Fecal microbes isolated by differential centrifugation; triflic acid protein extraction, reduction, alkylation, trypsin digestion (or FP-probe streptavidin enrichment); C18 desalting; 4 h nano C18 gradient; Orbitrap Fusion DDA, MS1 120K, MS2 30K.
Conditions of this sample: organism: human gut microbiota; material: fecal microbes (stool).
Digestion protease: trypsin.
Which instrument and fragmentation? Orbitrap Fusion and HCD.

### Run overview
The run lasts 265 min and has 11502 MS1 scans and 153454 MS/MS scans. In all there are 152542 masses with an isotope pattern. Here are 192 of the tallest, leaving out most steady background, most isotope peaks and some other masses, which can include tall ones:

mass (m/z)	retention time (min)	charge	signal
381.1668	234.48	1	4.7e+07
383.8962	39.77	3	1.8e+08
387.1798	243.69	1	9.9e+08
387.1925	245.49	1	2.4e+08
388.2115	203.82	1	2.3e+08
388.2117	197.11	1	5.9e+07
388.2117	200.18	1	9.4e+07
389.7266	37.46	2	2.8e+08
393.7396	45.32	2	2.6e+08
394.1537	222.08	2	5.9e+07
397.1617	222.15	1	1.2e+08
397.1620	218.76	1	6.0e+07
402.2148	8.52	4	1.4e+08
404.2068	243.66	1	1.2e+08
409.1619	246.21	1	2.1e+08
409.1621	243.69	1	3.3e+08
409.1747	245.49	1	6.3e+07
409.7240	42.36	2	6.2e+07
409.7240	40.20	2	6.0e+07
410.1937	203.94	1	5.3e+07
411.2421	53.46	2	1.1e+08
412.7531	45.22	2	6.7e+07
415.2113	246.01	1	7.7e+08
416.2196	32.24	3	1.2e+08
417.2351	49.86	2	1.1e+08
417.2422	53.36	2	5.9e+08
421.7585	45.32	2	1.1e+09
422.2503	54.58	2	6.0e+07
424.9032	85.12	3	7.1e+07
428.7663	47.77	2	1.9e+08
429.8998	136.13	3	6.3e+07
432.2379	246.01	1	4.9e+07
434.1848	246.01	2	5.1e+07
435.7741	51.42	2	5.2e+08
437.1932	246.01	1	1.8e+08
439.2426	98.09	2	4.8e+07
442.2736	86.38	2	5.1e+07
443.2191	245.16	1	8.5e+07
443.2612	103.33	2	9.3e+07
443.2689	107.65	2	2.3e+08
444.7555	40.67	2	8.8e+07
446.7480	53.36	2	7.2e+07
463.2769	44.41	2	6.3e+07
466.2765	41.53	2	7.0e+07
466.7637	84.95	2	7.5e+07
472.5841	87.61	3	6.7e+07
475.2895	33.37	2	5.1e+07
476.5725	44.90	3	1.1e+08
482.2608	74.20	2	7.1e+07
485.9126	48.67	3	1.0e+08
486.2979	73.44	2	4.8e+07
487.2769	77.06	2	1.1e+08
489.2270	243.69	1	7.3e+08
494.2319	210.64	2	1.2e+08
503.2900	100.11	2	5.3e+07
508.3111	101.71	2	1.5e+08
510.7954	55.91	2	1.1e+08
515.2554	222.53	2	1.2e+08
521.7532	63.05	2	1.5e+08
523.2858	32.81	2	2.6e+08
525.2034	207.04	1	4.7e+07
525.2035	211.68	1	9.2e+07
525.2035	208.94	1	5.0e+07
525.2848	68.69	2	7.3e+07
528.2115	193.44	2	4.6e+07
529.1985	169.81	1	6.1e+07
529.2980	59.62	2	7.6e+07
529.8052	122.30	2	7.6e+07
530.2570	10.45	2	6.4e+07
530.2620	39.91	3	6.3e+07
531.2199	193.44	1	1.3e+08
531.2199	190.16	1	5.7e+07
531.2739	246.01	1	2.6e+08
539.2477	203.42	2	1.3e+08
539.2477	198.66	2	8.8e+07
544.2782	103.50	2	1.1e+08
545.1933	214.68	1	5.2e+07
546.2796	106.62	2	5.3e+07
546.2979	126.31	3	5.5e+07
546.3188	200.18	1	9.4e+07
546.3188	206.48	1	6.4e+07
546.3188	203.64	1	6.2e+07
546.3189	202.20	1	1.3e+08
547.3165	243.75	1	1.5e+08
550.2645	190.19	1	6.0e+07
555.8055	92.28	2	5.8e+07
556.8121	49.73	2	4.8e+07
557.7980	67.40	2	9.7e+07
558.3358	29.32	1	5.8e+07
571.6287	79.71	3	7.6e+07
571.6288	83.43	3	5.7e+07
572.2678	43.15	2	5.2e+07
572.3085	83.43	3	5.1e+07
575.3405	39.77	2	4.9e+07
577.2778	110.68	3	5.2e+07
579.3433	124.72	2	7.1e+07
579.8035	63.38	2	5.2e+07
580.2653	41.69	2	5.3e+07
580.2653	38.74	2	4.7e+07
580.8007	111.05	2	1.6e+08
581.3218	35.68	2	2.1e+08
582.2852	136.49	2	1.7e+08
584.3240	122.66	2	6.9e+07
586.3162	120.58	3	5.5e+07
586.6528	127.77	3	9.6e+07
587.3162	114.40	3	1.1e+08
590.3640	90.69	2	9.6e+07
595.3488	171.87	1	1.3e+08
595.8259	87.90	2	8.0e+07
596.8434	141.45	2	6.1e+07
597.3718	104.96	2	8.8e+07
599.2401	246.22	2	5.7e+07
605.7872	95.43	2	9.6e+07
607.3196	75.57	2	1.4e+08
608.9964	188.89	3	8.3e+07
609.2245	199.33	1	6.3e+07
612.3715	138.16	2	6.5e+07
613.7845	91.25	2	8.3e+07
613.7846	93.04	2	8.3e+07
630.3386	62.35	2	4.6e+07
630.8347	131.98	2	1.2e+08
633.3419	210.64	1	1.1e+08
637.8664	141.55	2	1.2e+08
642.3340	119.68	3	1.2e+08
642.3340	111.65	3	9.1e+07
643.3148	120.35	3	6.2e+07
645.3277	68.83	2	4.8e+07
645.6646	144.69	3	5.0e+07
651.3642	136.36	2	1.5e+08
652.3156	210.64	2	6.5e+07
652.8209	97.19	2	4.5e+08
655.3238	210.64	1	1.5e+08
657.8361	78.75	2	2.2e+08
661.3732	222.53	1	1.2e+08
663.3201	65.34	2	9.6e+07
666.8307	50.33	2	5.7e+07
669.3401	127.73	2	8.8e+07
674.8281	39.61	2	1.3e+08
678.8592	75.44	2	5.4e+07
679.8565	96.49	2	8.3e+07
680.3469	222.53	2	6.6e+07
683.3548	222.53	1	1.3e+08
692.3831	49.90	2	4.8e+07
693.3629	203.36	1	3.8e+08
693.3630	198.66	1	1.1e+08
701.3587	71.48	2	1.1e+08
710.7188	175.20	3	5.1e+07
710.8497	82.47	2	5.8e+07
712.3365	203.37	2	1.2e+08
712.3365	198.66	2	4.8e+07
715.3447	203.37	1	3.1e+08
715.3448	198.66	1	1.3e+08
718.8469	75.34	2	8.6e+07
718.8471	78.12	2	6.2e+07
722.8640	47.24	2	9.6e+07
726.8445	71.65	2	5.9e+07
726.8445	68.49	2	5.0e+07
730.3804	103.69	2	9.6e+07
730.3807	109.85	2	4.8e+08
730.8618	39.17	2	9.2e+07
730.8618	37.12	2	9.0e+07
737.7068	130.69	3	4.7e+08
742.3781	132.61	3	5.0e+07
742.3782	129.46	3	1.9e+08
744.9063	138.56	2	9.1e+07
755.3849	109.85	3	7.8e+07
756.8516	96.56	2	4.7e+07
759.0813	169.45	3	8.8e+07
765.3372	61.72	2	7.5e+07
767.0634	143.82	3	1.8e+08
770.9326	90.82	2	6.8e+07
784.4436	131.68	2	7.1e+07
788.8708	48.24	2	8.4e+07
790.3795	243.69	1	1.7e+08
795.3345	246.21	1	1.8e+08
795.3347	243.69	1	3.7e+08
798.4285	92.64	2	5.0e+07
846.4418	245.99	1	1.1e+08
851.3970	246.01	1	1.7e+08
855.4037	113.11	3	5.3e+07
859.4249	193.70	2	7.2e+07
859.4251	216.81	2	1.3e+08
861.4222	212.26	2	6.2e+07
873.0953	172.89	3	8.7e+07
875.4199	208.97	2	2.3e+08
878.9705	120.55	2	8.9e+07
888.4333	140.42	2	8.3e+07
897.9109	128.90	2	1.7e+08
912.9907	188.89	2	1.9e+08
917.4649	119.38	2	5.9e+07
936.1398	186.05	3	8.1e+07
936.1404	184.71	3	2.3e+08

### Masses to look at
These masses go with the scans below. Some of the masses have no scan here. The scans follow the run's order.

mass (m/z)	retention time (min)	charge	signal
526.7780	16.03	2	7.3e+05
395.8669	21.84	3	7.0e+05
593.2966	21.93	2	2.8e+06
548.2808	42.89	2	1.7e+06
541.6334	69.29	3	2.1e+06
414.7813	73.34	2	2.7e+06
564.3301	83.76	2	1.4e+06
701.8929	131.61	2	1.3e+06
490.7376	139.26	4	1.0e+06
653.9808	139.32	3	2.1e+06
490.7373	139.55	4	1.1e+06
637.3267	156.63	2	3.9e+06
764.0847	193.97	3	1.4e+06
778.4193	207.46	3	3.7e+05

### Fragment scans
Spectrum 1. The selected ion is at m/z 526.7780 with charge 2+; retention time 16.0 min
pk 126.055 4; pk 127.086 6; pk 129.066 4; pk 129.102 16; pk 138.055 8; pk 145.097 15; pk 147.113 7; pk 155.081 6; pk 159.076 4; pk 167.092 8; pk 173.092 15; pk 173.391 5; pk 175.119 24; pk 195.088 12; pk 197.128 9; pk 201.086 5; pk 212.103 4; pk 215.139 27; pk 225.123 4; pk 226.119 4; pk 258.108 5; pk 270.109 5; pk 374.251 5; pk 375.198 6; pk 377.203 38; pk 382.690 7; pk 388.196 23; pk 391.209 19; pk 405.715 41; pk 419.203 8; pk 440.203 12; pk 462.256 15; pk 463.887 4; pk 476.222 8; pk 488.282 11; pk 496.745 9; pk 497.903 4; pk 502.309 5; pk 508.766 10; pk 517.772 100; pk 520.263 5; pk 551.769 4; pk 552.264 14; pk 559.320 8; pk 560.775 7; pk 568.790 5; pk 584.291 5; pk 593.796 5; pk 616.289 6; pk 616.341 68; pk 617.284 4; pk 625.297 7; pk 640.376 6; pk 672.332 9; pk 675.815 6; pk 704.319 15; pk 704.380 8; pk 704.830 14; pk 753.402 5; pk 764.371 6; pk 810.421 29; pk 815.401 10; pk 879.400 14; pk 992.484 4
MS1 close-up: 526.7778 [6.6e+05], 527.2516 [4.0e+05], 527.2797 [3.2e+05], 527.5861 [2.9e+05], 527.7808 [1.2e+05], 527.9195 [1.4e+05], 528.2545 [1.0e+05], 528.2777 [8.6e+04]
Top hit: EIGHGALAER
Match confidence: 0.99
Interpreted peaks:
pk 126.055 4 unknown; pk 127.086 6 unknown; pk 129.066 4 int. GA; pk 129.102 16 unknown; pk 138.055 8 unknown; pk 145.097 15 unknown; pk 147.113 7 unknown; pk 155.081 6 unknown; pk 159.076 4 unknown; pk 167.092 8 int. GH-CO; pk 173.092 15 int. AE-CO; pk 173.391 5 unknown; pk 175.119 24 y1; pk 195.088 12 int. GH; pk 197.128 9 unknown; pk 201.086 5 int. AE; pk 212.103 4 unknown; pk 215.139 27 a2; pk 225.123 4 b2-H2O; pk 226.119 4 unknown; pk 258.108 5 unknown; pk 270.109 5 unknown; pk 374.251 5 unknown; pk 375.198 6 y3; pk 377.203 38 y7(2+); pk 382.690 7 unknown; pk 388.196 23 unknown; pk 391.209 19 unknown; pk 405.715 41 y8(2+); pk 419.203 8 b4-H2O; pk 440.203 12 unknown; pk 462.256 15 y9(2+); pk 463.887 4 unknown; pk 476.222 8 b5-H2O; pk 488.282 11 y4; pk 496.745 9 unknown; pk 497.903 4 unknown; pk 502.309 5 unknown; pk 508.766 10 unknown; pk 517.772 100 precursor-H2O(2+); pk 520.263 5 unknown; pk 551.769 4 unknown; pk 552.264 14 unknown; pk 559.320 8 y5; pk 560.775 7 unknown; pk 568.790 5 unknown; pk 584.291 5 unknown; pk 593.796 5 unknown; pk 616.289 6 unknown; pk 616.341 68 y6; pk 617.284 4 unknown; pk 625.297 7 unknown; pk 640.376 6 unknown; pk 672.332 9 unknown; pk 675.815 6 unknown; pk 704.319 15 unknown; pk 704.380 8 unknown; pk 704.830 14 unknown; pk 753.402 5 y7; pk 764.371 6 unknown; pk 810.421 29 y8; pk 815.401 10 unknown; pk 879.400 14 unknown; pk 992.484 4 unknown

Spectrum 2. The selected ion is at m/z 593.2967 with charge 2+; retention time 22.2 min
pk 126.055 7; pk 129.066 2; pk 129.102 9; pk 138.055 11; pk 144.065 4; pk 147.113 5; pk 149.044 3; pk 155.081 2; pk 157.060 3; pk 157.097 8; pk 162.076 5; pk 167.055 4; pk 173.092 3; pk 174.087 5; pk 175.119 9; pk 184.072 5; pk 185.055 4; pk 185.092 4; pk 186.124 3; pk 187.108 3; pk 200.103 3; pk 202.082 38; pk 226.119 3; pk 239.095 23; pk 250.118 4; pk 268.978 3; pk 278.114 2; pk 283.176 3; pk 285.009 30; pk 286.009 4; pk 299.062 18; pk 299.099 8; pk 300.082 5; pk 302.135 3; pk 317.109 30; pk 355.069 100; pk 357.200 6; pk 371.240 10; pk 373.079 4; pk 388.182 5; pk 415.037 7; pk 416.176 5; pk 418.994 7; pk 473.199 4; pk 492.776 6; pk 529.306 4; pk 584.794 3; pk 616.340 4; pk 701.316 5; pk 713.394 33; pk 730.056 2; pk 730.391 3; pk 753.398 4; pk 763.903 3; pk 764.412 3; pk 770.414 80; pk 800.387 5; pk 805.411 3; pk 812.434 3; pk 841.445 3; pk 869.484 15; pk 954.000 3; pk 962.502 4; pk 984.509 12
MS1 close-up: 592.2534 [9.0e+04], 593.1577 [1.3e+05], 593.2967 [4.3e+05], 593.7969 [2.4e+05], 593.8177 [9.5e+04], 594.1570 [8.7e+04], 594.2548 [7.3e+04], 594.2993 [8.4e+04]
Top hit: NSDVGPSGTPVR
Match confidence: 0.99
Interpreted peaks:
pk 126.055 7 unknown; pk 129.066 2 unknown; pk 129.102 9 int. VG-CO; pk 138.055 11 unknown; pk 144.065 4 unknown; pk 147.113 5 unknown; pk 149.044 3 unknown; pk 155.081 2 int. GP; pk 157.060 3 unknown; pk 157.097 8 int. VG; pk 162.076 5 unknown; pk 167.055 4 unknown; pk 173.092 3 unknown; pk 174.087 5 a2; pk 175.119 9 y1; pk 184.072 5 b2-H2O; pk 185.055 4 b2-NH3; pk 185.092 4 int. PS; pk 186.124 3 unknown; pk 187.108 3 unknown; pk 200.103 3 unknown; pk 202.082 38 b2; pk 226.119 3 unknown; pk 239.095 23 unknown; pk 250.118 4 unknown; pk 268.978 3 unknown; pk 278.114 2 unknown; pk 283.176 3 unknown; pk 285.009 30 unknown; pk 286.009 4 unknown; pk 299.062 18 unknown; pk 299.099 8 b3-H2O; pk 300.082 5 b3-NH3; pk 302.135 3 int. SDV; pk 317.109 30 b3; pk 355.069 100 unknown; pk 357.200 6 y7(2+); pk 371.240 10 y3; pk 373.079 4 unknown; pk 388.182 5 a4; pk 415.037 7 unknown; pk 416.176 5 b4; pk 418.994 7 unknown; pk 473.199 4 b5; pk 492.776 6 unknown; pk 529.306 4 y5; pk 584.794 3 unknown; pk 616.340 4 y6; pk 701.316 5 unknown; pk 713.394 33 y7; pk 730.056 2 unknown; pk 730.391 3 unknown; pk 753.398 4 unknown; pk 763.903 3 unknown; pk 764.412 3 unknown; pk 770.414 80 y8; pk 800.387 5 unknown; pk 805.411 3 unknown; pk 812.434 3 unknown; pk 841.445 3 unknown; pk 869.484 15 y9; pk 954.000 3 unknown; pk 962.502 4 unknown; pk 984.509 12 y10

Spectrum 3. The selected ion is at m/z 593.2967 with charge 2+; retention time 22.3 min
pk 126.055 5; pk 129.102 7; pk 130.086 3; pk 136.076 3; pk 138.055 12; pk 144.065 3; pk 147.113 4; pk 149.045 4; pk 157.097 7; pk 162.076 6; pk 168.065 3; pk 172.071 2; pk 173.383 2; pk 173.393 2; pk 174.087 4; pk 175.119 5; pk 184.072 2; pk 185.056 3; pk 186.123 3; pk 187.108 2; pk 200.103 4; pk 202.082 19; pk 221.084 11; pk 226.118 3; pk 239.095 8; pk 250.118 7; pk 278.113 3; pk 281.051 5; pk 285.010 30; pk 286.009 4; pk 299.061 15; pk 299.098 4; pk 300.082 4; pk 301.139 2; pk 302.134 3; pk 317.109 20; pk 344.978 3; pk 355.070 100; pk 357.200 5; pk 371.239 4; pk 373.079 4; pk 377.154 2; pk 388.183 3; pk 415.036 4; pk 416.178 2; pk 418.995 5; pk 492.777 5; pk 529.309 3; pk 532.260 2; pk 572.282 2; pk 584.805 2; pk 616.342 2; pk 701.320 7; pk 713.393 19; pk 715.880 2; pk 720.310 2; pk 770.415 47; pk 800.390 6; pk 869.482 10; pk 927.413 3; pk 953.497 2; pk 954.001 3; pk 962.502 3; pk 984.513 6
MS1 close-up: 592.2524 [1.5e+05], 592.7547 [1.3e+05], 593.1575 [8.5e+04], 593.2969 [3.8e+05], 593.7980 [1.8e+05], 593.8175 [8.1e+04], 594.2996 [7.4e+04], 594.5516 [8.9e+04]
Same precursor as scan 2 and at about the same time. Shared peaks include scan 2's y3, y5, y6, y7, y7(2+), y8, y9 and y10.
Top hit: NSDVGPSGTPVR
Match confidence: 0.99
Interpreted peaks:
pk 126.055 5 unknown; pk 129.102 7 unknown; pk 130.086 3 unknown; pk 136.076 3 unknown; pk 138.055 12 unknown; pk 144.065 3 unknown; pk 147.113 4 unknown; pk 149.045 4 unknown; pk 157.097 7 unknown; pk 162.076 6 unknown; pk 168.065 3 unknown; pk 172.071 2 unknown; pk 173.383 2 unknown; pk 173.393 2 unknown; pk 174.087 4 a2; pk 175.119 5 y1; pk 184.072 2 b2-H2O; pk 185.056 3 b2-NH3; pk 186.123 3 unknown; pk 187.108 2 unknown; pk 200.103 4 unknown; pk 202.082 19 b2; pk 221.084 11 unknown; pk 226.118 3 unknown; pk 239.095 8 unknown; pk 250.118 7 unknown; pk 278.113 3 unknown; pk 281.051 5 unknown; pk 285.010 30 unknown; pk 286.009 4 unknown; pk 299.061 15 unknown; pk 299.098 4 b3-H2O; pk 300.082 4 b3-NH3; pk 301.139 2 unknown; pk 302.134 3 int. SDV; pk 317.109 20 b3; pk 344.978 3 unknown; pk 355.070 100 unknown; pk 357.200 5 y7(2+); pk 371.239 4 y3; pk 373.079 4 unknown; pk 377.154 2 unknown; pk 388.183 3 a4; pk 415.036 4 unknown; pk 416.178 2 b4; pk 418.995 5 unknown; pk 492.777 5 unknown; pk 529.309 3 y5; pk 532.260 2 unknown; pk 572.282 2 unknown; pk 584.805 2 unknown; pk 616.342 2 y6; pk 701.320 7 unknown; pk 713.393 19 y7; pk 715.880 2 unknown; pk 720.310 2 unknown; pk 770.415 47 y8; pk 800.390 6 unknown; pk 869.482 10 y9; pk 927.413 3 unknown; pk 953.497 2 unknown; pk 954.001 3 unknown; pk 962.502 3 unknown; pk 984.513 6 y10

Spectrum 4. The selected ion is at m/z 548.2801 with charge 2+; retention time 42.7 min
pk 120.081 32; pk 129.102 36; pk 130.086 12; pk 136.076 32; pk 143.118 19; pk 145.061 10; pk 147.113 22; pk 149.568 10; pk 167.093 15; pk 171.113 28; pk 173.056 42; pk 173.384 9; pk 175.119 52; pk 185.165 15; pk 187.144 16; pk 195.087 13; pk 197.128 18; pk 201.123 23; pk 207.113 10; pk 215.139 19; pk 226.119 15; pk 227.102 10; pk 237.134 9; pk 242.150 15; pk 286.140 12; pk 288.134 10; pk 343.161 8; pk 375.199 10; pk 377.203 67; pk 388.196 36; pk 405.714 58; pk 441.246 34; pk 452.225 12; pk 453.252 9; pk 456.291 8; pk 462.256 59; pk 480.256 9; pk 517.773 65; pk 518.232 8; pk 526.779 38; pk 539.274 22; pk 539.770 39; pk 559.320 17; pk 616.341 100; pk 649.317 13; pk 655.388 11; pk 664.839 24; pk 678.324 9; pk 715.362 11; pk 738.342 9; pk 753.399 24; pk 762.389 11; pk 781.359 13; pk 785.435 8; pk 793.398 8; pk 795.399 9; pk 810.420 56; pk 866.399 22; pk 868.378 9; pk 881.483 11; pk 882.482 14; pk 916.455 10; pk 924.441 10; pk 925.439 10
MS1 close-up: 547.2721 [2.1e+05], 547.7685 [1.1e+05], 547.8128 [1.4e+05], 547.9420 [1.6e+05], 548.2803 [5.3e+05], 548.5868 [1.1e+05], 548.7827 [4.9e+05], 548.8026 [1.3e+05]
Compared with scan 1, the neutral mass is about 43.00 Da heavier. Recurring here: scan 1's y3, y5, y6, y7, y7(2+), y8, y8(2+) and y9(2+).
Top hit: [Carbamyl]-EIGHGALAER
Match confidence: 0.90
Interpreted peaks:
pk 120.081 32 unknown; pk 129.102 36 unknown; pk 130.086 12 unknown; pk 136.076 32 unknown; pk 143.118 19 int. IG-CO; pk 145.061 10 a1; pk 147.113 22 unknown; pk 149.568 10 unknown; pk 167.093 15 int. GH-CO; pk 171.113 28 int. IG; pk 173.056 42 b1; pk 173.384 9 unknown; pk 175.119 52 y1; pk 185.165 15 unknown; pk 187.144 16 unknown; pk 195.087 13 int. GH; pk 197.128 18 unknown; pk 201.123 23 unknown; pk 207.113 10 unknown; pk 215.139 19 unknown; pk 226.119 15 unknown; pk 227.102 10 unknown; pk 237.134 9 unknown; pk 242.150 15 int. GAL; pk 286.140 12 b2; pk 288.134 10 unknown; pk 343.161 8 b3; pk 375.199 10 y3; pk 377.203 67 y7(2+); pk 388.196 36 unknown; pk 405.714 58 y8(2+); pk 441.246 34 unknown; pk 452.225 12 unknown; pk 453.252 9 y9-H2O(2+); pk 456.291 8 unknown; pk 462.256 59 y9(2+); pk 480.256 9 unknown; pk 517.773 65 unknown; pk 518.232 8 unknown; pk 526.779 38 unknown; pk 539.274 22 precursor-H2O(2+); pk 539.770 39 precursor-NH3(2+); pk 559.320 17 y5; pk 616.341 100 y6; pk 649.317 13 unknown; pk 655.388 11 unknown; pk 664.839 24 unknown; pk 678.324 9 unknown; pk 715.362 11 unknown; pk 738.342 9 unknown; pk 753.399 24 y7; pk 762.389 11 unknown; pk 781.359 13 unknown; pk 785.435 8 unknown; pk 793.398 8 y8-NH3; pk 795.399 9 unknown; pk 810.420 56 y8; pk 866.399 22 unknown; pk 868.378 9 unknown; pk 881.483 11 unknown; pk 882.482 14 unknown; pk 916.455 10 unknown; pk 924.441 10 unknown; pk 925.439 10 unknown

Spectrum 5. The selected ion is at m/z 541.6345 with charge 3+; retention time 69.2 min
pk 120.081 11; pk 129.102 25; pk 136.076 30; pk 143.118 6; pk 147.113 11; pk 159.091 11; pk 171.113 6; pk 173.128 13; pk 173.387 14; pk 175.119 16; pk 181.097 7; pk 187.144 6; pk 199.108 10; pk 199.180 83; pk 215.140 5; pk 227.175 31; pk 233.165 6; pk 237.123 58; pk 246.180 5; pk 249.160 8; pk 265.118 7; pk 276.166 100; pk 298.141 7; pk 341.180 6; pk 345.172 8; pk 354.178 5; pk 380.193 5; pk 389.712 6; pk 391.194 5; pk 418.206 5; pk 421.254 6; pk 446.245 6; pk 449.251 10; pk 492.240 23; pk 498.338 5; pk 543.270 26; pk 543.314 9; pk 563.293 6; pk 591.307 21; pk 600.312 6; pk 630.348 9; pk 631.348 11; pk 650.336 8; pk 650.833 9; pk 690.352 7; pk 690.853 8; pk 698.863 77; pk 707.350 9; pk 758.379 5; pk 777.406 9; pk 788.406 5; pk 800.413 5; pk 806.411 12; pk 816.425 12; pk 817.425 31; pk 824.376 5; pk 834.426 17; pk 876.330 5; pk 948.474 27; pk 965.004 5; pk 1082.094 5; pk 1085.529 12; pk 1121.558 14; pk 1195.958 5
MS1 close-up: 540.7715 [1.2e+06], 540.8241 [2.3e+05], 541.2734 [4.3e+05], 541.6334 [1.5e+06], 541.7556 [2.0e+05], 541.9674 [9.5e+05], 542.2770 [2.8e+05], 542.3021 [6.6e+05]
Top hit: ILPTLHNGSVVTDTR
Match confidence: 0.99
Interpreted peaks:
pk 120.081 11 unknown; pk 129.102 25 unknown; pk 136.076 30 unknown; pk 143.118 6 unknown; pk 147.113 11 unknown; pk 159.091 11 unknown; pk 171.113 6 int. PT-CO; pk 173.128 13 unknown; pk 173.387 14 unknown; pk 175.119 16 y1; pk 181.097 7 int. PT-H2O; pk 187.144 6 int. TL-CO; pk 199.108 10 int. PT; pk 199.180 83 a2; pk 215.140 5 int. TL; pk 227.175 31 b2; pk 233.165 6 unknown; pk 237.123 58 unknown; pk 246.180 5 unknown; pk 249.160 8 unknown; pk 265.118 7 unknown; pk 276.166 100 y2; pk 298.141 7 unknown; pk 341.180 6 unknown; pk 345.172 8 unknown; pk 354.178 5 unknown; pk 380.193 5 unknown; pk 389.712 6 unknown; pk 391.194 5 y3; pk 418.206 5 unknown; pk 421.254 6 unknown; pk 446.245 6 unknown; pk 449.251 10 int. PTLH; pk 492.240 23 y4; pk 498.338 5 unknown; pk 543.270 26 y10(2+); pk 543.314 9 unknown; pk 563.293 6 int. PTLHN; pk 591.307 21 y5; pk 600.312 6 unknown; pk 630.348 9 unknown; pk 631.348 11 unknown; pk 650.336 8 y12(2+); pk 650.833 9 y12(2+) isotope; pk 690.352 7 y13-NH3(2+); pk 690.853 8 y13-NH3(2+) isotope; pk 698.863 77 y13(2+); pk 707.350 9 unknown; pk 758.379 5 unknown; pk 777.406 9 y7; pk 788.406 5 unknown; pk 800.413 5 unknown; pk 806.411 12 unknown; pk 816.425 12 y8-H2O; pk 817.425 31 unknown; pk 824.376 5 unknown; pk 834.426 17 y8; pk 876.330 5 unknown; pk 948.474 27 y9; pk 965.004 5 unknown; pk 1082.094 5 unknown; pk 1085.529 12 y10; pk 1121.558 14 unknown; pk 1195.958 5 unknown

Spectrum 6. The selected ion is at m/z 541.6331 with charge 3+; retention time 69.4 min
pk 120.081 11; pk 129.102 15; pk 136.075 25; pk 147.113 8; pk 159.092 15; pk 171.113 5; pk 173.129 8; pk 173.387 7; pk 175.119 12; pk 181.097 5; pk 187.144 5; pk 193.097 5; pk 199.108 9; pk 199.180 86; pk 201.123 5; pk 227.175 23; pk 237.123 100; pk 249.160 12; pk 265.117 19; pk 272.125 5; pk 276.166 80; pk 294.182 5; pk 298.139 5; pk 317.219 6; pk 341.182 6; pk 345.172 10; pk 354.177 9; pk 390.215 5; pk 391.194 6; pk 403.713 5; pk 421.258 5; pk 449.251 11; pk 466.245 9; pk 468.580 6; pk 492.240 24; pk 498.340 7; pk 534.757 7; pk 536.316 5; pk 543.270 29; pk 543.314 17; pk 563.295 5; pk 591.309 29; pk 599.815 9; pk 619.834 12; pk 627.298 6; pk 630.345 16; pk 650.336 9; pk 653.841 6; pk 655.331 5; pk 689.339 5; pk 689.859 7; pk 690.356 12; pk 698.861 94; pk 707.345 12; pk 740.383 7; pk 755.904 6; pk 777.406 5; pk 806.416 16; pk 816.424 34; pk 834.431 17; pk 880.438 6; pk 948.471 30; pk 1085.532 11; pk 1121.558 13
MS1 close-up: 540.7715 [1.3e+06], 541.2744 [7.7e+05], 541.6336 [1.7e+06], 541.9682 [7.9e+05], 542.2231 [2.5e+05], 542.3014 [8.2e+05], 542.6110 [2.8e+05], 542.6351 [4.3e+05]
Same precursor as scan 5 and at about the same time. The peaks in common include that scan's y5, y7, y8, y9, y10, y10(2+), y12(2+) and y13(2+).
Top hit: ILPTLHNGSVVTDTR
Match confidence: 0.99
Interpreted peaks:
pk 120.081 11 unknown; pk 129.102 15 unknown; pk 136.075 25 unknown; pk 147.113 8 unknown; pk 159.092 15 unknown; pk 171.113 5 int. PT-CO; pk 173.129 8 int. VT-CO; pk 173.387 7 unknown; pk 175.119 12 y1; pk 181.097 5 int. PT-H2O; pk 187.144 5 unknown; pk 193.097 5 unknown; pk 199.108 9 int. PT; pk 199.180 86 a2; pk 201.123 5 int. VT; pk 227.175 23 b2; pk 237.123 100 unknown; pk 249.160 12 unknown; pk 265.117 19 unknown; pk 272.125 5 unknown; pk 276.166 80 y2; pk 294.182 5 unknown; pk 298.139 5 unknown; pk 317.219 6 unknown; pk 341.182 6 unknown; pk 345.172 10 unknown; pk 354.177 9 unknown; pk 390.215 5 unknown; pk 391.194 6 y3; pk 403.713 5 unknown; pk 421.258 5 unknown; pk 449.251 11 int. PTLH; pk 466.245 9 y13(3+); pk 468.580 6 unknown; pk 492.240 24 y4; pk 498.340 7 unknown; pk 534.757 7 y10-NH3(2+); pk 536.316 5 unknown; pk 543.270 29 y10(2+); pk 543.314 17 unknown; pk 563.295 5 int. PTLHN; pk 591.309 29 y5; pk 599.815 9 y11(2+); pk 619.834 12 unknown; pk 627.298 6 unknown; pk 630.345 16 unknown; pk 650.336 9 y12(2+); pk 653.841 6 unknown; pk 655.331 5 unknown; pk 689.339 5 unknown; pk 689.859 7 y13-H2O(2+); pk 690.356 12 unknown; pk 698.861 94 y13(2+); pk 707.345 12 unknown; pk 740.383 7 unknown; pk 755.904 6 unknown; pk 777.406 5 y7; pk 806.416 16 unknown; pk 816.424 34 y8-H2O; pk 834.431 17 y8; pk 880.438 6 unknown; pk 948.471 30 y9; pk 1085.532 11 y10; pk 1121.558 13 unknown

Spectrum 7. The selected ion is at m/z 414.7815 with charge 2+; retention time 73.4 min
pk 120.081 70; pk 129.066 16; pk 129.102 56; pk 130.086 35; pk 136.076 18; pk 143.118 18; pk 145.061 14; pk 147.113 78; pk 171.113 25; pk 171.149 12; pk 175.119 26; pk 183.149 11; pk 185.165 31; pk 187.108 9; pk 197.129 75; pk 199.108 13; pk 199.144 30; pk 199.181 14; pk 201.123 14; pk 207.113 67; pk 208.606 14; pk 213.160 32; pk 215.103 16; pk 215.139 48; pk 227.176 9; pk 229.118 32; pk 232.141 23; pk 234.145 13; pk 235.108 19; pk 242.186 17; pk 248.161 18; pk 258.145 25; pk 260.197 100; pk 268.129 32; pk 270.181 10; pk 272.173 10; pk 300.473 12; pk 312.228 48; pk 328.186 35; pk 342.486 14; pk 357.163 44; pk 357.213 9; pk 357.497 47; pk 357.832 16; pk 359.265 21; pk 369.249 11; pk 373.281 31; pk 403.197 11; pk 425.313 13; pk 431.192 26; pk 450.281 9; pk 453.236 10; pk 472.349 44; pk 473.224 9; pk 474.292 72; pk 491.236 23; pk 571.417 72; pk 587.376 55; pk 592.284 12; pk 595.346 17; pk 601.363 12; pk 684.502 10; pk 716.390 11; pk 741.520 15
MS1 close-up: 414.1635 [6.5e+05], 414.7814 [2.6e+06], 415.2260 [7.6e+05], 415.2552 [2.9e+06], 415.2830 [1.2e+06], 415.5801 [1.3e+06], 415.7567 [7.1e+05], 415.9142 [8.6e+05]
Top hit: SGIVVILK
Match confidence: 0.99
Interpreted peaks:
pk 120.081 70 unknown; pk 129.066 16 unknown; pk 129.102 56 y1-H2O; pk 130.086 35 y1-NH3; pk 136.076 18 unknown; pk 143.118 18 unknown; pk 145.061 14 b2; pk 147.113 78 y1; pk 171.113 25 unknown; pk 171.149 12 unknown; pk 175.119 26 unknown; pk 183.149 11 unknown; pk 185.165 31 unknown; pk 187.108 9 unknown; pk 197.129 75 unknown; pk 199.108 13 unknown; pk 199.144 30 unknown; pk 199.181 14 unknown; pk 201.123 14 unknown; pk 207.113 67 unknown; pk 208.606 14 unknown; pk 213.160 32 unknown; pk 215.103 16 unknown; pk 215.139 48 unknown; pk 227.176 9 unknown; pk 229.118 32 unknown; pk 232.141 23 unknown; pk 234.145 13 unknown; pk 235.108 19 unknown; pk 242.186 17 y2-H2O; pk 248.161 18 unknown; pk 258.145 25 b3; pk 260.197 100 y2; pk 268.129 32 unknown; pk 270.181 10 int. GIV; pk 272.173 10 unknown; pk 300.473 12 unknown; pk 312.228 48 int. IVV; pk 328.186 35 unknown; pk 342.486 14 unknown; pk 357.163 44 unknown; pk 357.213 9 b4; pk 357.497 47 unknown; pk 357.832 16 unknown; pk 359.265 21 unknown; pk 369.249 11 int. GIVV; pk 373.281 31 y3; pk 403.197 11 unknown; pk 425.313 13 int. IVVI; pk 431.192 26 unknown; pk 450.281 9 unknown; pk 453.236 10 unknown; pk 472.349 44 y4; pk 473.224 9 unknown; pk 474.292 72 unknown; pk 491.236 23 unknown; pk 571.417 72 y5; pk 587.376 55 unknown; pk 592.284 12 unknown; pk 595.346 17 unknown; pk 601.363 12 unknown; pk 684.502 10 y6; pk 716.390 11 unknown; pk 741.520 15 y7

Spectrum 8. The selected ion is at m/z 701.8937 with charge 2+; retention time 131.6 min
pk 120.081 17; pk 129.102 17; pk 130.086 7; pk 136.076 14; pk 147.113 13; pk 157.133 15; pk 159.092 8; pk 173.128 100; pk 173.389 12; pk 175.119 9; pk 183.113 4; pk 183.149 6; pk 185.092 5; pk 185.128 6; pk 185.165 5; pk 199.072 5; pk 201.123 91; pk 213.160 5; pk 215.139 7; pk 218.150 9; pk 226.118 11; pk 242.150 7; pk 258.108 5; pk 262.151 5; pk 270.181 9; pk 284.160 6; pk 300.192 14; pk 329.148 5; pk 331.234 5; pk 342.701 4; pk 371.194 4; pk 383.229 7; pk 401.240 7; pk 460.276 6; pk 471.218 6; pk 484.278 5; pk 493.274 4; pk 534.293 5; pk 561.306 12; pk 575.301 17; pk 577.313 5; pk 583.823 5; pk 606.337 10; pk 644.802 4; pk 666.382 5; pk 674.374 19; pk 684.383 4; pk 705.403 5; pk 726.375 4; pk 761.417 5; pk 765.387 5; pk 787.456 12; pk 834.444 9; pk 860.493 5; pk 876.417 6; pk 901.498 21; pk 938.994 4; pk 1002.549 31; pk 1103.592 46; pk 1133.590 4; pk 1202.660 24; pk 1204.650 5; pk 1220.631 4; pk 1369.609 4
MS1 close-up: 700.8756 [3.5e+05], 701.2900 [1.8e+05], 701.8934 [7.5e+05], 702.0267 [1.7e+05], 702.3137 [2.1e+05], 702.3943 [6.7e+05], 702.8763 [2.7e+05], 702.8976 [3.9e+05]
Top hit: SIVTTNLVDEIAK
Match confidence: 0.99
Interpreted peaks:
pk 120.081 17 unknown; pk 129.102 17 y1-H2O; pk 130.086 7 y1-NH3; pk 136.076 14 unknown; pk 147.113 13 y1; pk 157.133 15 unknown; pk 159.092 8 unknown; pk 173.128 100 a2; pk 173.389 12 unknown; pk 175.119 9 unknown; pk 183.113 4 b2-H2O; pk 183.149 6 unknown; pk 185.092 5 unknown; pk 185.128 6 unknown; pk 185.165 5 int. IV-CO; pk 199.072 5 unknown; pk 201.123 91 b2; pk 213.160 5 int. IV; pk 215.139 7 unknown; pk 218.150 9 y2; pk 226.118 11 unknown; pk 242.150 7 unknown; pk 258.108 5 unknown; pk 262.151 5 unknown; pk 270.181 9 unknown; pk 284.160 6 unknown; pk 300.192 14 b3; pk 329.148 5 unknown; pk 331.234 5 y3; pk 342.701 4 unknown; pk 371.194 4 unknown; pk 383.229 7 b4-H2O; pk 401.240 7 b4; pk 460.276 6 y4; pk 471.218 6 unknown; pk 484.278 5 b5-H2O; pk 493.274 4 unknown; pk 534.293 5 unknown; pk 561.306 12 unknown; pk 575.301 17 y5; pk 577.313 5 unknown; pk 583.823 5 unknown; pk 606.337 10 unknown; pk 644.802 4 unknown; pk 666.382 5 unknown; pk 674.374 19 y6; pk 684.383 4 unknown; pk 705.403 5 unknown; pk 726.375 4 unknown; pk 761.417 5 unknown; pk 765.387 5 unknown; pk 787.456 12 y7; pk 834.444 9 unknown; pk 860.493 5 unknown; pk 876.417 6 unknown; pk 901.498 21 y8; pk 938.994 4 unknown; pk 1002.549 31 y9; pk 1103.592 46 y10; pk 1133.590 4 unknown; pk 1202.660 24 y11; pk 1204.650 5 unknown; pk 1220.631 4 unknown; pk 1369.609 4 unknown
Likely co-fragmented peptide: AISEGIEVFGINR (2+), giving y1 175.119, b2 185.128, y5 606.337, y6 705.403, y7 834.444, y10 1133.590, y11 1220.631

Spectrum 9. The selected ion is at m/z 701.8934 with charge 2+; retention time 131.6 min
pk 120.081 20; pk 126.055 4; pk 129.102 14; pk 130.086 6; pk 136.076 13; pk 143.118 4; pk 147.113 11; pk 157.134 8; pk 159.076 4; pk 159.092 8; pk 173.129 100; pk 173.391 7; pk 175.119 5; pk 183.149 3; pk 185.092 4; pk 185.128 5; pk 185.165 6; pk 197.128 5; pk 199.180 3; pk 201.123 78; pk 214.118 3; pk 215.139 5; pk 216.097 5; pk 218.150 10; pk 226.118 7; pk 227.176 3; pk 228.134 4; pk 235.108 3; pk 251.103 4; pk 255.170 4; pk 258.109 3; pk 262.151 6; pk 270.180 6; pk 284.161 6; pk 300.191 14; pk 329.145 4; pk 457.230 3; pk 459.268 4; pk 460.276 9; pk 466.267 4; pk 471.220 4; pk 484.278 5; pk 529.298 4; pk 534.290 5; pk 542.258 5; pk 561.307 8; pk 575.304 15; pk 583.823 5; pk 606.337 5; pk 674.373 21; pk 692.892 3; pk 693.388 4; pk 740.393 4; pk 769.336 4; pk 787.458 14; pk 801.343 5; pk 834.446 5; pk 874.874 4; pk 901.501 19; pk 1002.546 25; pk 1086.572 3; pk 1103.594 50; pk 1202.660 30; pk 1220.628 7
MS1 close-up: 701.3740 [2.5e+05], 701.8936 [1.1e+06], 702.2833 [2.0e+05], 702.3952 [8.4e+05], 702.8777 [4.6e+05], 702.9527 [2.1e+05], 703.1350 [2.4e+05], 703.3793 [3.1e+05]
Same precursor as scan 8 and at about the same time. Shared peaks include scan 8's y4, y5, y6, y7, y8, y9, y10 and y11.
Top hit: SIVTTNLVDEIAK
Match confidence: 0.99
Interpreted peaks:
pk 120.081 20 unknown; pk 126.055 4 unknown; pk 129.102 14 y1-H2O; pk 130.086 6 y1-NH3; pk 136.076 13 unknown; pk 143.118 4 unknown; pk 147.113 11 y1; pk 157.134 8 unknown; pk 159.076 4 unknown; pk 159.092 8 unknown; pk 173.129 100 a2; pk 173.391 7 unknown; pk 175.119 5 unknown; pk 183.149 3 unknown; pk 185.092 4 unknown; pk 185.128 5 unknown; pk 185.165 6 unknown; pk 197.128 5 unknown; pk 199.180 3 unknown; pk 201.123 78 b2; pk 214.118 3 unknown; pk 215.139 5 unknown; pk 216.097 5 int. TN; pk 218.150 10 y2; pk 226.118 7 unknown; pk 227.176 3 unknown; pk 228.134 4 int. NL; pk 235.108 3 unknown; pk 251.103 4 unknown; pk 255.170 4 unknown; pk 258.109 3 unknown; pk 262.151 6 unknown; pk 270.180 6 unknown; pk 284.161 6 unknown; pk 300.191 14 b3; pk 329.145 4 unknown; pk 457.230 3 int. LVDE; pk 459.268 4 unknown; pk 460.276 9 y4; pk 466.267 4 unknown; pk 471.220 4 unknown; pk 484.278 5 b5-H2O; pk 529.298 4 unknown; pk 534.290 5 unknown; pk 542.258 5 unknown; pk 561.307 8 unknown; pk 575.304 15 y5; pk 583.823 5 unknown; pk 606.337 5 unknown; pk 674.373 21 y6; pk 692.892 3 precursor-H2O(2+); pk 693.388 4 precursor-H2O(2+) isotope; pk 740.393 4 unknown; pk 769.336 4 unknown; pk 787.458 14 y7; pk 801.343 5 unknown; pk 834.446 5 unknown; pk 874.874 4 unknown; pk 901.501 19 y8; pk 1002.546 25 y9; pk 1086.572 3 y10-NH3; pk 1103.594 50 y10; pk 1202.660 30 y11; pk 1220.628 7 unknown
Likely co-fragmented peptide: AISEGIEVFGINR (2+), giving y1 175.119, b2 185.128, y4 459.268, y5 606.337, y7 834.446, y11 1220.628

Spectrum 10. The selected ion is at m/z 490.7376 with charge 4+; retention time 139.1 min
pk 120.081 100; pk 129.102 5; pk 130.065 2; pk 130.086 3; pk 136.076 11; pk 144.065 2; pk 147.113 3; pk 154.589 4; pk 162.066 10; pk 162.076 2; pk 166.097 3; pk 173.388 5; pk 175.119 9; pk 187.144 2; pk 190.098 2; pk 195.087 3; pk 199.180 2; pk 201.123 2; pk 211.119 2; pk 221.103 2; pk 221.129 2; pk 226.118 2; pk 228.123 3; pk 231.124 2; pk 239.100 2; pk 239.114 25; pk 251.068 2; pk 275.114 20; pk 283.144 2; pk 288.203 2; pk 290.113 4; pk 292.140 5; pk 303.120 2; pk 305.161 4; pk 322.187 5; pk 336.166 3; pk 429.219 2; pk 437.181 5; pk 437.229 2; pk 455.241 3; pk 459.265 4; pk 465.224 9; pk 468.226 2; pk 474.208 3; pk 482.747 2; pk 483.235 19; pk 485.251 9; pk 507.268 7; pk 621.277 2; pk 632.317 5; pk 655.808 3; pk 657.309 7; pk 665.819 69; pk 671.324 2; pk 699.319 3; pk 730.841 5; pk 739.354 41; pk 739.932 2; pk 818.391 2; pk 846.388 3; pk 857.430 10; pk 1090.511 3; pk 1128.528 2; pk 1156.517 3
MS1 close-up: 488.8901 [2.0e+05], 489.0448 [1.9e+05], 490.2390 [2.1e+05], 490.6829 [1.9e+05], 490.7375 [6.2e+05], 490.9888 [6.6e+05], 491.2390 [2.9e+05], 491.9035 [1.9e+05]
Top hit: no confident match

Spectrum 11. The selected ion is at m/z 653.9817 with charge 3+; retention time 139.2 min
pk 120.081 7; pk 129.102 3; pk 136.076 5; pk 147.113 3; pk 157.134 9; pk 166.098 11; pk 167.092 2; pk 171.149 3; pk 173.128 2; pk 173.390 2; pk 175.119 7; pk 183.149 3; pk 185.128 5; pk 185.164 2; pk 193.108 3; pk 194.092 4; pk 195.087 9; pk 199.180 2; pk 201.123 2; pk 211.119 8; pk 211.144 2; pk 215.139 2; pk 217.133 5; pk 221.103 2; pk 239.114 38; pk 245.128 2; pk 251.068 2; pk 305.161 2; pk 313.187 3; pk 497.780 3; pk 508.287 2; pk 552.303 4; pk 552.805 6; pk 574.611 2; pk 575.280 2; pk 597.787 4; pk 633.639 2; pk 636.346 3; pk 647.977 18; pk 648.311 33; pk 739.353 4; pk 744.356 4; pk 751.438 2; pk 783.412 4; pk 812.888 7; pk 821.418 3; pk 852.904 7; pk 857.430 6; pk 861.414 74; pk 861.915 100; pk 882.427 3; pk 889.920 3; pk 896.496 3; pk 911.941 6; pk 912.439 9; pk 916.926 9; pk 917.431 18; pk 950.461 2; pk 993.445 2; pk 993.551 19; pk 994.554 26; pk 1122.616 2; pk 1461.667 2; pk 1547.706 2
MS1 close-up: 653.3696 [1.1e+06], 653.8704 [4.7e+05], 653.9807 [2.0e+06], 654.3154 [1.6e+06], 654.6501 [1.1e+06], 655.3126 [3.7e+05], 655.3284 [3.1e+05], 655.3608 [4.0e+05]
Top hit: HTPFFN[Ammonia-loss]GYRPQFYFR
Match confidence: 0.30
Interpreted peaks:
pk 120.081 7 F immonium; pk 129.102 3 unknown; pk 136.076 5 Y immonium; pk 147.113 3 unknown; pk 157.134 9 unknown; pk 166.098 11 unknown; pk 167.092 2 unknown; pk 171.149 3 unknown; pk 173.128 2 unknown; pk 173.390 2 unknown; pk 175.119 7 y1; pk 183.149 3 unknown; pk 185.128 5 unknown; pk 185.164 2 unknown; pk 193.108 3 unknown; pk 194.092 4 unknown; pk 195.087 9 unknown; pk 199.180 2 unknown; pk 201.123 2 unknown; pk 211.119 8 a2; pk 211.144 2 unknown; pk 215.139 2 unknown; pk 217.133 5 int. PF-CO; pk 221.103 2 b2-H2O; pk 239.114 38 b2; pk 245.128 2 int. PF; pk 251.068 2 unknown; pk 305.161 2 y2-NH3; pk 313.187 3 unknown; pk 497.780 3 unknown; pk 508.287 2 unknown; pk 552.303 4 unknown; pk 552.805 6 unknown; pk 574.611 2 y13(3+); pk 575.280 2 unknown; pk 597.787 4 unknown; pk 633.639 2 unknown; pk 636.346 3 unknown; pk 647.977 18 precursor-H2O(3+); pk 648.311 33 precursor-NH3(3+); pk 739.353 4 y11(2+); pk 744.356 4 unknown; pk 751.438 2 unknown; pk 783.412 4 unknown; pk 812.888 7 y12(2+); pk 821.418 3 unknown; pk 852.904 7 y13-NH3(2+); pk 857.430 6 y6; pk 861.414 74 y13(2+); pk 861.915 100 y13(2+) isotope; pk 882.427 3 unknown; pk 889.920 3 unknown; pk 896.496 3 unknown; pk 911.941 6 y14(2+); pk 912.439 9 y14(2+) isotope; pk 916.926 9 unknown; pk 917.431 18 unknown; pk 950.461 2 unknown; pk 993.445 2 unknown; pk 993.551 19 unknown; pk 994.554 26 unknown; pk 1122.616 2 unknown; pk 1461.667 2 unknown; pk 1547.706 2 unknown

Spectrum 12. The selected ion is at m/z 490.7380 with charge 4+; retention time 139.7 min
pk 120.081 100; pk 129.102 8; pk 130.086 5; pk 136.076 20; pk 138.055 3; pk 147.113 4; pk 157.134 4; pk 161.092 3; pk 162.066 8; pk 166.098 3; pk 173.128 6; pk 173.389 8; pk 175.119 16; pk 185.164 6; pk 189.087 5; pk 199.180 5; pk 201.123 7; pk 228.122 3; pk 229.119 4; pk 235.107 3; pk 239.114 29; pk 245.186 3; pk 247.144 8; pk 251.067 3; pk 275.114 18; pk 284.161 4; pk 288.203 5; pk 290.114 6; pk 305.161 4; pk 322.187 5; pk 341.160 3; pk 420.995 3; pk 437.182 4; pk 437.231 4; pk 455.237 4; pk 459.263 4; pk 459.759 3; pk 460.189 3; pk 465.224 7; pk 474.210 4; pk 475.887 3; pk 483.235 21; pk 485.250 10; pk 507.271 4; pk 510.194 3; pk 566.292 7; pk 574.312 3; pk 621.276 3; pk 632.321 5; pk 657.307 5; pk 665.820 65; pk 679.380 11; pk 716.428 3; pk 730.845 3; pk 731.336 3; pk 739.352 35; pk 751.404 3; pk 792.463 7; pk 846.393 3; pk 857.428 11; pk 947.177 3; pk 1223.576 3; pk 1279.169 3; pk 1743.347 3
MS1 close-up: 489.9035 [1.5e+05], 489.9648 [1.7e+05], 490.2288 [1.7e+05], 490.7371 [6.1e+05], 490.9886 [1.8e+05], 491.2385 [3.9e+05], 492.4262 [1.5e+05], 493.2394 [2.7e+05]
Top hit: HTPFFN[Ammonia-loss]GYRPQFYFR
Match confidence: 0.70
Interpreted peaks:
pk 120.081 100 F immonium; pk 129.102 8 unknown; pk 130.086 5 unknown; pk 136.076 20 Y immonium; pk 138.055 3 unknown; pk 147.113 4 unknown; pk 157.134 4 unknown; pk 161.092 3 unknown; pk 162.066 8 unknown; pk 166.098 3 unknown; pk 173.128 6 unknown; pk 173.389 8 unknown; pk 175.119 16 y1; pk 185.164 6 unknown; pk 189.087 5 unknown; pk 199.180 5 unknown; pk 201.123 7 unknown; pk 228.122 3 unknown; pk 229.119 4 unknown; pk 235.107 3 unknown; pk 239.114 29 b2; pk 245.186 3 unknown; pk 247.144 8 unknown; pk 251.067 3 unknown; pk 275.114 18 unknown; pk 284.161 4 unknown; pk 288.203 5 unknown; pk 290.114 6 unknown; pk 305.161 4 y2-NH3; pk 322.187 5 y2; pk 341.160 3 unknown; pk 420.995 3 unknown; pk 437.182 4 unknown; pk 437.231 4 unknown; pk 455.237 4 a4; pk 459.263 4 unknown; pk 459.759 3 unknown; pk 460.189 3 unknown; pk 465.224 7 b4-H2O; pk 474.210 4 b8(2+); pk 475.887 3 unknown; pk 483.235 21 b4; pk 485.250 10 y3; pk 507.271 4 y7(2+); pk 510.194 3 unknown; pk 566.292 7 unknown; pk 574.312 3 unknown; pk 621.276 3 unknown; pk 632.321 5 y4; pk 657.307 5 y10-NH3(2+); pk 665.820 65 y10(2+); pk 679.380 11 unknown; pk 716.428 3 unknown; pk 730.845 3 y11-NH3(2+); pk 731.336 3 unknown; pk 739.352 35 y11(2+); pk 751.404 3 unknown; pk 792.463 7 unknown; pk 846.393 3 unknown; pk 857.428 11 y6; pk 947.177 3 unknown; pk 1223.576 3 unknown; pk 1279.169 3 unknown; pk 1743.347 3 unknown

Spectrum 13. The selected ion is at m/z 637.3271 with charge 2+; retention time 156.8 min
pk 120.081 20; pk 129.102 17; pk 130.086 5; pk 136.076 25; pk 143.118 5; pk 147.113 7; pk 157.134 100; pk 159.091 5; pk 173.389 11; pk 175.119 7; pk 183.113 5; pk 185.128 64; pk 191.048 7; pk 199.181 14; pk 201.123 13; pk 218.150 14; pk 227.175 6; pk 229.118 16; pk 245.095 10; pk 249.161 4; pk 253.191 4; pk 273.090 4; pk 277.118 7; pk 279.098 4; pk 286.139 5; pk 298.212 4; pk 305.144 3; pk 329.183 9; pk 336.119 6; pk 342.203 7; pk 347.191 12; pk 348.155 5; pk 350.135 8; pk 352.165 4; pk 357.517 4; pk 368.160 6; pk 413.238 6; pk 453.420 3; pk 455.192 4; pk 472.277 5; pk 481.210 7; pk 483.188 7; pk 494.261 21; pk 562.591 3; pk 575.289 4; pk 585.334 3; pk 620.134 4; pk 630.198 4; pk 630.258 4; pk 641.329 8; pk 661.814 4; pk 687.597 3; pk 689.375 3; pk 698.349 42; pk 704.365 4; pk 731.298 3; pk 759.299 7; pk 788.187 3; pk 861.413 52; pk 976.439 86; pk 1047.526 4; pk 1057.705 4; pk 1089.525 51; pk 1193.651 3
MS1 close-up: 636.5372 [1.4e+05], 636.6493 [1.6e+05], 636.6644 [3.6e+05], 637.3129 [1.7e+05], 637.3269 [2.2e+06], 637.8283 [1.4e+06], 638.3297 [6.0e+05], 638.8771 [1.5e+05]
Top hit: ALIDYGFFEAK
Match confidence: 0.99
Interpreted peaks:
pk 120.081 20 F immonium; pk 129.102 17 y1-H2O; pk 130.086 5 y1-NH3; pk 136.076 25 Y immonium; pk 143.118 5 unknown; pk 147.113 7 y1; pk 157.134 100 a2; pk 159.091 5 unknown; pk 173.389 11 unknown; pk 175.119 7 unknown; pk 183.113 5 unknown; pk 185.128 64 b2; pk 191.048 7 unknown; pk 199.181 14 int. LI-CO; pk 201.123 13 y2-NH3; pk 218.150 14 y2; pk 227.175 6 int. LI; pk 229.118 16 int. ID; pk 245.095 10 unknown; pk 249.161 4 unknown; pk 253.191 4 unknown; pk 273.090 4 unknown; pk 277.118 7 int. FE; pk 279.098 4 int. DY; pk 286.139 5 unknown; pk 298.212 4 b3; pk 305.144 3 unknown; pk 329.183 9 y3-H2O; pk 336.119 6 int. DYG; pk 342.203 7 int. LID; pk 347.191 12 y3; pk 348.155 5 int. FEA; pk 350.135 8 unknown; pk 352.165 4 int. GFF; pk 357.517 4 unknown; pk 368.160 6 int. YGF; pk 413.238 6 b4; pk 453.420 3 unknown; pk 455.192 4 unknown; pk 472.277 5 unknown; pk 481.210 7 int. GFFE; pk 483.188 7 int. DYGF; pk 494.261 21 y4; pk 562.591 3 unknown; pk 575.289 4 unknown; pk 585.334 3 unknown; pk 620.134 4 unknown; pk 630.198 4 unknown; pk 630.258 4 unknown; pk 641.329 8 y5; pk 661.814 4 unknown; pk 687.597 3 unknown; pk 689.375 3 unknown; pk 698.349 42 y6; pk 704.365 4 unknown; pk 731.298 3 unknown; pk 759.299 7 unknown; pk 788.187 3 unknown; pk 861.413 52 y7; pk 976.439 86 y8; pk 1047.526 4 unknown; pk 1057.705 4 unknown; pk 1089.525 51 y9; pk 1193.651 3 unknown

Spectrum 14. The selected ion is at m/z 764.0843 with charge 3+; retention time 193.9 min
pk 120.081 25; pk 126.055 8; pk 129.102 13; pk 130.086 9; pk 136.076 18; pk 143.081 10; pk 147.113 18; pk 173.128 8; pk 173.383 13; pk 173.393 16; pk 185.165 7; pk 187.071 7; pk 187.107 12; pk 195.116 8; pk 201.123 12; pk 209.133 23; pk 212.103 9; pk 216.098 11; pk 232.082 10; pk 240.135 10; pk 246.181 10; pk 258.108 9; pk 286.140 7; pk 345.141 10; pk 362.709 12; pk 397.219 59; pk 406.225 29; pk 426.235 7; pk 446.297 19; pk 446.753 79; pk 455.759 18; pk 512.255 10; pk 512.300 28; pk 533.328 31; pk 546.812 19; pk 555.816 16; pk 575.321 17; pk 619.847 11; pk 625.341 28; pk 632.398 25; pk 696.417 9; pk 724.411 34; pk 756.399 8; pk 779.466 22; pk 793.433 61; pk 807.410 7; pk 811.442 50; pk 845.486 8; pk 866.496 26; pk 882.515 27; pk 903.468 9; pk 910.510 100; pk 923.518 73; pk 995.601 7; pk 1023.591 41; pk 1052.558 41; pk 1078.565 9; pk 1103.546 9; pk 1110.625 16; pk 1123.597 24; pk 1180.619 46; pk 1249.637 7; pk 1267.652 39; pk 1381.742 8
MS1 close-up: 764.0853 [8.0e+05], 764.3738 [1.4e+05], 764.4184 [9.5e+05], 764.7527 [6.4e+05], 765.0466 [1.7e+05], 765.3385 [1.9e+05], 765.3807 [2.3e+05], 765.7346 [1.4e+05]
Top hit: RPSGNLVSVLSGAEGSFVSSLVK
Match confidence: 0.99
Interpreted peaks:
pk 120.081 25 F immonium; pk 126.055 8 unknown; pk 129.102 13 y1-H2O; pk 130.086 9 y1-NH3; pk 136.076 18 unknown; pk 143.081 10 unknown; pk 147.113 18 y1; pk 173.128 8 int. LS-CO; pk 173.383 13 unknown; pk 173.393 16 unknown; pk 185.165 7 unknown; pk 187.071 7 int. EG; pk 187.107 12 int. VS; pk 195.116 8 unknown; pk 201.123 12 int. LS; pk 209.133 23 unknown; pk 212.103 9 unknown; pk 216.098 11 int. SGA; pk 232.082 10 unknown; pk 240.135 10 unknown; pk 246.181 10 y2; pk 258.108 9 int. GAE; pk 286.140 7 unknown; pk 345.141 10 int. SGAE; pk 362.709 12 b7(2+); pk 397.219 59 b8-H2O(2+); pk 406.225 29 b8(2+); pk 426.235 7 unknown; pk 446.297 19 y4; pk 446.753 79 b9-H2O(2+); pk 455.759 18 b9(2+); pk 512.255 10 b5; pk 512.300 28 b10(2+); pk 533.328 31 y5; pk 546.812 19 b11-H2O(2+); pk 555.816 16 b11(2+); pk 575.321 17 b12-H2O(2+); pk 619.847 11 b13(2+); pk 625.341 28 b6; pk 632.398 25 y6; pk 696.417 9 a7; pk 724.411 34 b7; pk 756.399 8 b16(2+); pk 779.466 22 y7; pk 793.433 61 b8-H2O; pk 807.410 7 unknown; pk 811.442 50 b8; pk 845.486 8 unknown; pk 866.496 26 y8; pk 882.515 27 a9; pk 903.468 9 unknown; pk 910.510 100 b9; pk 923.518 73 y9; pk 995.601 7 a10; pk 1023.591 41 b10; pk 1052.558 41 y10; pk 1078.565 9 unknown; pk 1103.546 9 unknown; pk 1110.625 16 b11; pk 1123.597 24 y11; pk 1180.619 46 y12; pk 1249.637 7 y13-H2O; pk 1267.652 39 y13; pk 1381.742 8 unknown

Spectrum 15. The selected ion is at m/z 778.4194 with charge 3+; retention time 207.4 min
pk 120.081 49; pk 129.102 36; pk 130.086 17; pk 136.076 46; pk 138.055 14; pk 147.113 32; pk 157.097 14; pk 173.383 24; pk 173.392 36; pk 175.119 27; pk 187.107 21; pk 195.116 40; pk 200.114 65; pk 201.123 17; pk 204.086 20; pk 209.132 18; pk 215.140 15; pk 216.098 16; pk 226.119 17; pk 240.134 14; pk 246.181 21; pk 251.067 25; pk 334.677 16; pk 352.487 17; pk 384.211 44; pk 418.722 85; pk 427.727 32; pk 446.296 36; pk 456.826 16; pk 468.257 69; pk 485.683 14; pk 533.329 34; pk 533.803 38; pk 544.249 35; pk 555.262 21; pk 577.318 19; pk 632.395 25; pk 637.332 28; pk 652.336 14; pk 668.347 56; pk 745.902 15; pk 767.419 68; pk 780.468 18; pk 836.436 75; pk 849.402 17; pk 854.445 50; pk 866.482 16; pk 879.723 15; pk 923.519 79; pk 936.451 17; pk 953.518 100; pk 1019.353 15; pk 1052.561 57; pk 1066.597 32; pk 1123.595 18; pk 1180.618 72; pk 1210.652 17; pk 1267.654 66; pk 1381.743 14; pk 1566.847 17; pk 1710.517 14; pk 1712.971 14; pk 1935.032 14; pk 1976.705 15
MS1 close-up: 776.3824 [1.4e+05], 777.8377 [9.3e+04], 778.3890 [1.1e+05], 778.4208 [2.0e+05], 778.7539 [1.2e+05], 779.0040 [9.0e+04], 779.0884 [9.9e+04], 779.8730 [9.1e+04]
Relative to scan 14, the neutral mass is about 43.01 Da heavier. The peaks in common include scan 14's y4, y5, y6, y9, y10, y11, y12 and y13. Shifted by that mass, divided by the ion's charge: that scan's b5 to 555.262, b6 to 668.347, b7 to 767.419, b7(2+) to 384.211, b8 to 854.445.
Top hit: [Carbamyl]-RPSGNLVSVLSGAEGSFVSSLVK
Match confidence: 0.90
Interpreted peaks:
pk 120.081 49 F immonium; pk 129.102 36 y1-H2O; pk 130.086 17 y1-NH3; pk 136.076 46 unknown; pk 138.055 14 unknown; pk 147.113 32 y1; pk 157.097 14 unknown; pk 173.383 24 unknown; pk 173.392 36 unknown; pk 175.119 27 unknown; pk 187.107 21 int. VS; pk 195.116 40 unknown; pk 200.114 65 b1; pk 201.123 17 int. LS; pk 204.086 20 unknown; pk 209.132 18 unknown; pk 215.140 15 y4-NH3(2+); pk 216.098 16 int. SGA; pk 226.119 17 unknown; pk 240.134 14 unknown; pk 246.181 21 y2; pk 251.067 25 unknown; pk 334.677 16 b6(2+); pk 352.487 17 unknown; pk 384.211 44 b7(2+); pk 418.722 85 b8-H2O(2+); pk 427.727 32 b8(2+); pk 446.296 36 y4; pk 456.826 16 unknown; pk 468.257 69 b9-H2O(2+); pk 485.683 14 unknown; pk 533.329 34 y5; pk 533.803 38 b10(2+); pk 544.249 35 unknown; pk 555.262 21 b5; pk 577.318 19 b11(2+); pk 632.395 25 y6; pk 637.332 28 unknown; pk 652.336 14 unknown; pk 668.347 56 b6; pk 745.902 15 unknown; pk 767.419 68 b7; pk 780.468 18 unknown; pk 836.436 75 b8-H2O; pk 849.402 17 unknown; pk 854.445 50 b8; pk 866.482 16 unknown; pk 879.723 15 unknown; pk 923.519 79 y9; pk 936.451 17 unknown; pk 953.518 100 b9; pk 1019.353 15 unknown; pk 1052.561 57 y10; pk 1066.597 32 b10; pk 1123.595 18 y11; pk 1180.618 72 y12; pk 1210.652 17 b12; pk 1267.654 66 y13; pk 1381.743 14 unknown; pk 1566.847 17 y16; pk 1710.517 14 unknown; pk 1712.971 14 unknown; pk 1935.032 14 unknown; pk 1976.705 15 unknown

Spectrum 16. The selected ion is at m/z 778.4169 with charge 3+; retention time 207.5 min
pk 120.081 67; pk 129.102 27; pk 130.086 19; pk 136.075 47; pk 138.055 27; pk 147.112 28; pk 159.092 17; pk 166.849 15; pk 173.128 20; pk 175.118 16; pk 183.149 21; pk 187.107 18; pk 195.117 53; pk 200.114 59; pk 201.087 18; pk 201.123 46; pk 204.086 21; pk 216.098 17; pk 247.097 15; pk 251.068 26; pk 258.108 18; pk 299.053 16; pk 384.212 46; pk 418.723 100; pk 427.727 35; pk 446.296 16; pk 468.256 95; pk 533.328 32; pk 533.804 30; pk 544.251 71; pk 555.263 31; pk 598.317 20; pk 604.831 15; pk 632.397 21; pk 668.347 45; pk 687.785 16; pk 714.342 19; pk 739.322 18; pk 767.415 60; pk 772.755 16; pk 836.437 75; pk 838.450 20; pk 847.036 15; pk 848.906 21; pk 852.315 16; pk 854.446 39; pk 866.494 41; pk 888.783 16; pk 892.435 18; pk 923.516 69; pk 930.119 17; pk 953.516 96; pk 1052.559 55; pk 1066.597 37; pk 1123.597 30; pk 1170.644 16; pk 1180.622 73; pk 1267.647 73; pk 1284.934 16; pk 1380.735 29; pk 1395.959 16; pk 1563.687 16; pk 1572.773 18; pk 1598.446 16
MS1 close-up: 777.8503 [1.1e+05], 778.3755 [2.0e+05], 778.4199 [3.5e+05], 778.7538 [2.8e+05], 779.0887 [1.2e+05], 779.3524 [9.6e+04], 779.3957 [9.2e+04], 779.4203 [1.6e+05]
Same precursor as scan 15 and at about the same time. The peaks in common include that scan's y4, y5, y6, y9, y10, y11, y12 and y13.
Top hit: [Carbamyl]-RPSGNLVSVLSGAEGSFVSSLVK
Match confidence: 0.90
Interpreted peaks:
pk 120.081 67 F immonium; pk 129.102 27 y1-H2O; pk 130.086 19 y1-NH3; pk 136.075 47 unknown; pk 138.055 27 unknown; pk 147.112 28 y1; pk 159.092 17 unknown; pk 166.849 15 unknown; pk 173.128 20 int. LS-CO; pk 175.118 16 unknown; pk 183.149 21 unknown; pk 187.107 18 int. VS; pk 195.117 53 unknown; pk 200.114 59 b1; pk 201.087 18 int. AE; pk 201.123 46 int. LS; pk 204.086 21 unknown; pk 216.098 17 int. SGA; pk 247.097 15 unknown; pk 251.068 26 unknown; pk 258.108 18 int. GAE; pk 299.053 16 unknown; pk 384.212 46 b7(2+); pk 418.723 100 b8-H2O(2+); pk 427.727 35 b8(2+); pk 446.296 16 y4; pk 468.256 95 b9-H2O(2+); pk 533.328 32 y5; pk 533.804 30 b10(2+); pk 544.251 71 unknown; pk 555.263 31 b5; pk 598.317 20 unknown; pk 604.831 15 unknown; pk 632.397 21 y6; pk 668.347 45 b6; pk 687.785 16 unknown; pk 714.342 19 unknown; pk 739.322 18 unknown; pk 767.415 60 b7; pk 772.755 16 unknown; pk 836.437 75 b8-H2O; pk 838.450 20 unknown; pk 847.036 15 unknown; pk 848.906 21 unknown; pk 852.315 16 unknown; pk 854.446 39 b8; pk 866.494 41 y8; pk 888.783 16 unknown; pk 892.435 18 unknown; pk 923.516 69 y9; pk 930.119 17 unknown; pk 953.516 96 b9; pk 1052.559 55 y10; pk 1066.597 37 b10; pk 1123.597 30 y11; pk 1170.644 16 unknown; pk 1180.622 73 y12; pk 1267.647 73 y13; pk 1284.934 16 unknown; pk 1380.735 29 y14; pk 1395.959 16 unknown; pk 1563.687 16 unknown; pk 1572.773 18 unknown; pk 1598.446 16 unknown

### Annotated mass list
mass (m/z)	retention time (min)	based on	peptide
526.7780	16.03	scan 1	EIGHGALAER
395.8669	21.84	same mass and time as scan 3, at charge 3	NSDVGPSGTPVR
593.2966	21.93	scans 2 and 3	NSDVGPSGTPVR
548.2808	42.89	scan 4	[Carbamyl]-EIGHGALAER
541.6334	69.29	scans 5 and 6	ILPTLHNGSVVTDTR
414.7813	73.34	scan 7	SGIVVILK
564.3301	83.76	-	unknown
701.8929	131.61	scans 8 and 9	SIVTTNLVDEIAK
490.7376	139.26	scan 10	unknown
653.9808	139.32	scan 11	HTPFFN[Ammonia-loss]GYRPQFYFR (only a guess)
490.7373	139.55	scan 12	HTPFFN[Ammonia-loss]GYRPQFYFR (uncertain)
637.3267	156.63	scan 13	ALIDYGFFEAK
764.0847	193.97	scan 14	RPSGNLVSVLSGAEGSFVSSLVK
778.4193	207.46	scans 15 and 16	[Carbamyl]-RPSGNLVSVLSGAEGSFVSSLVK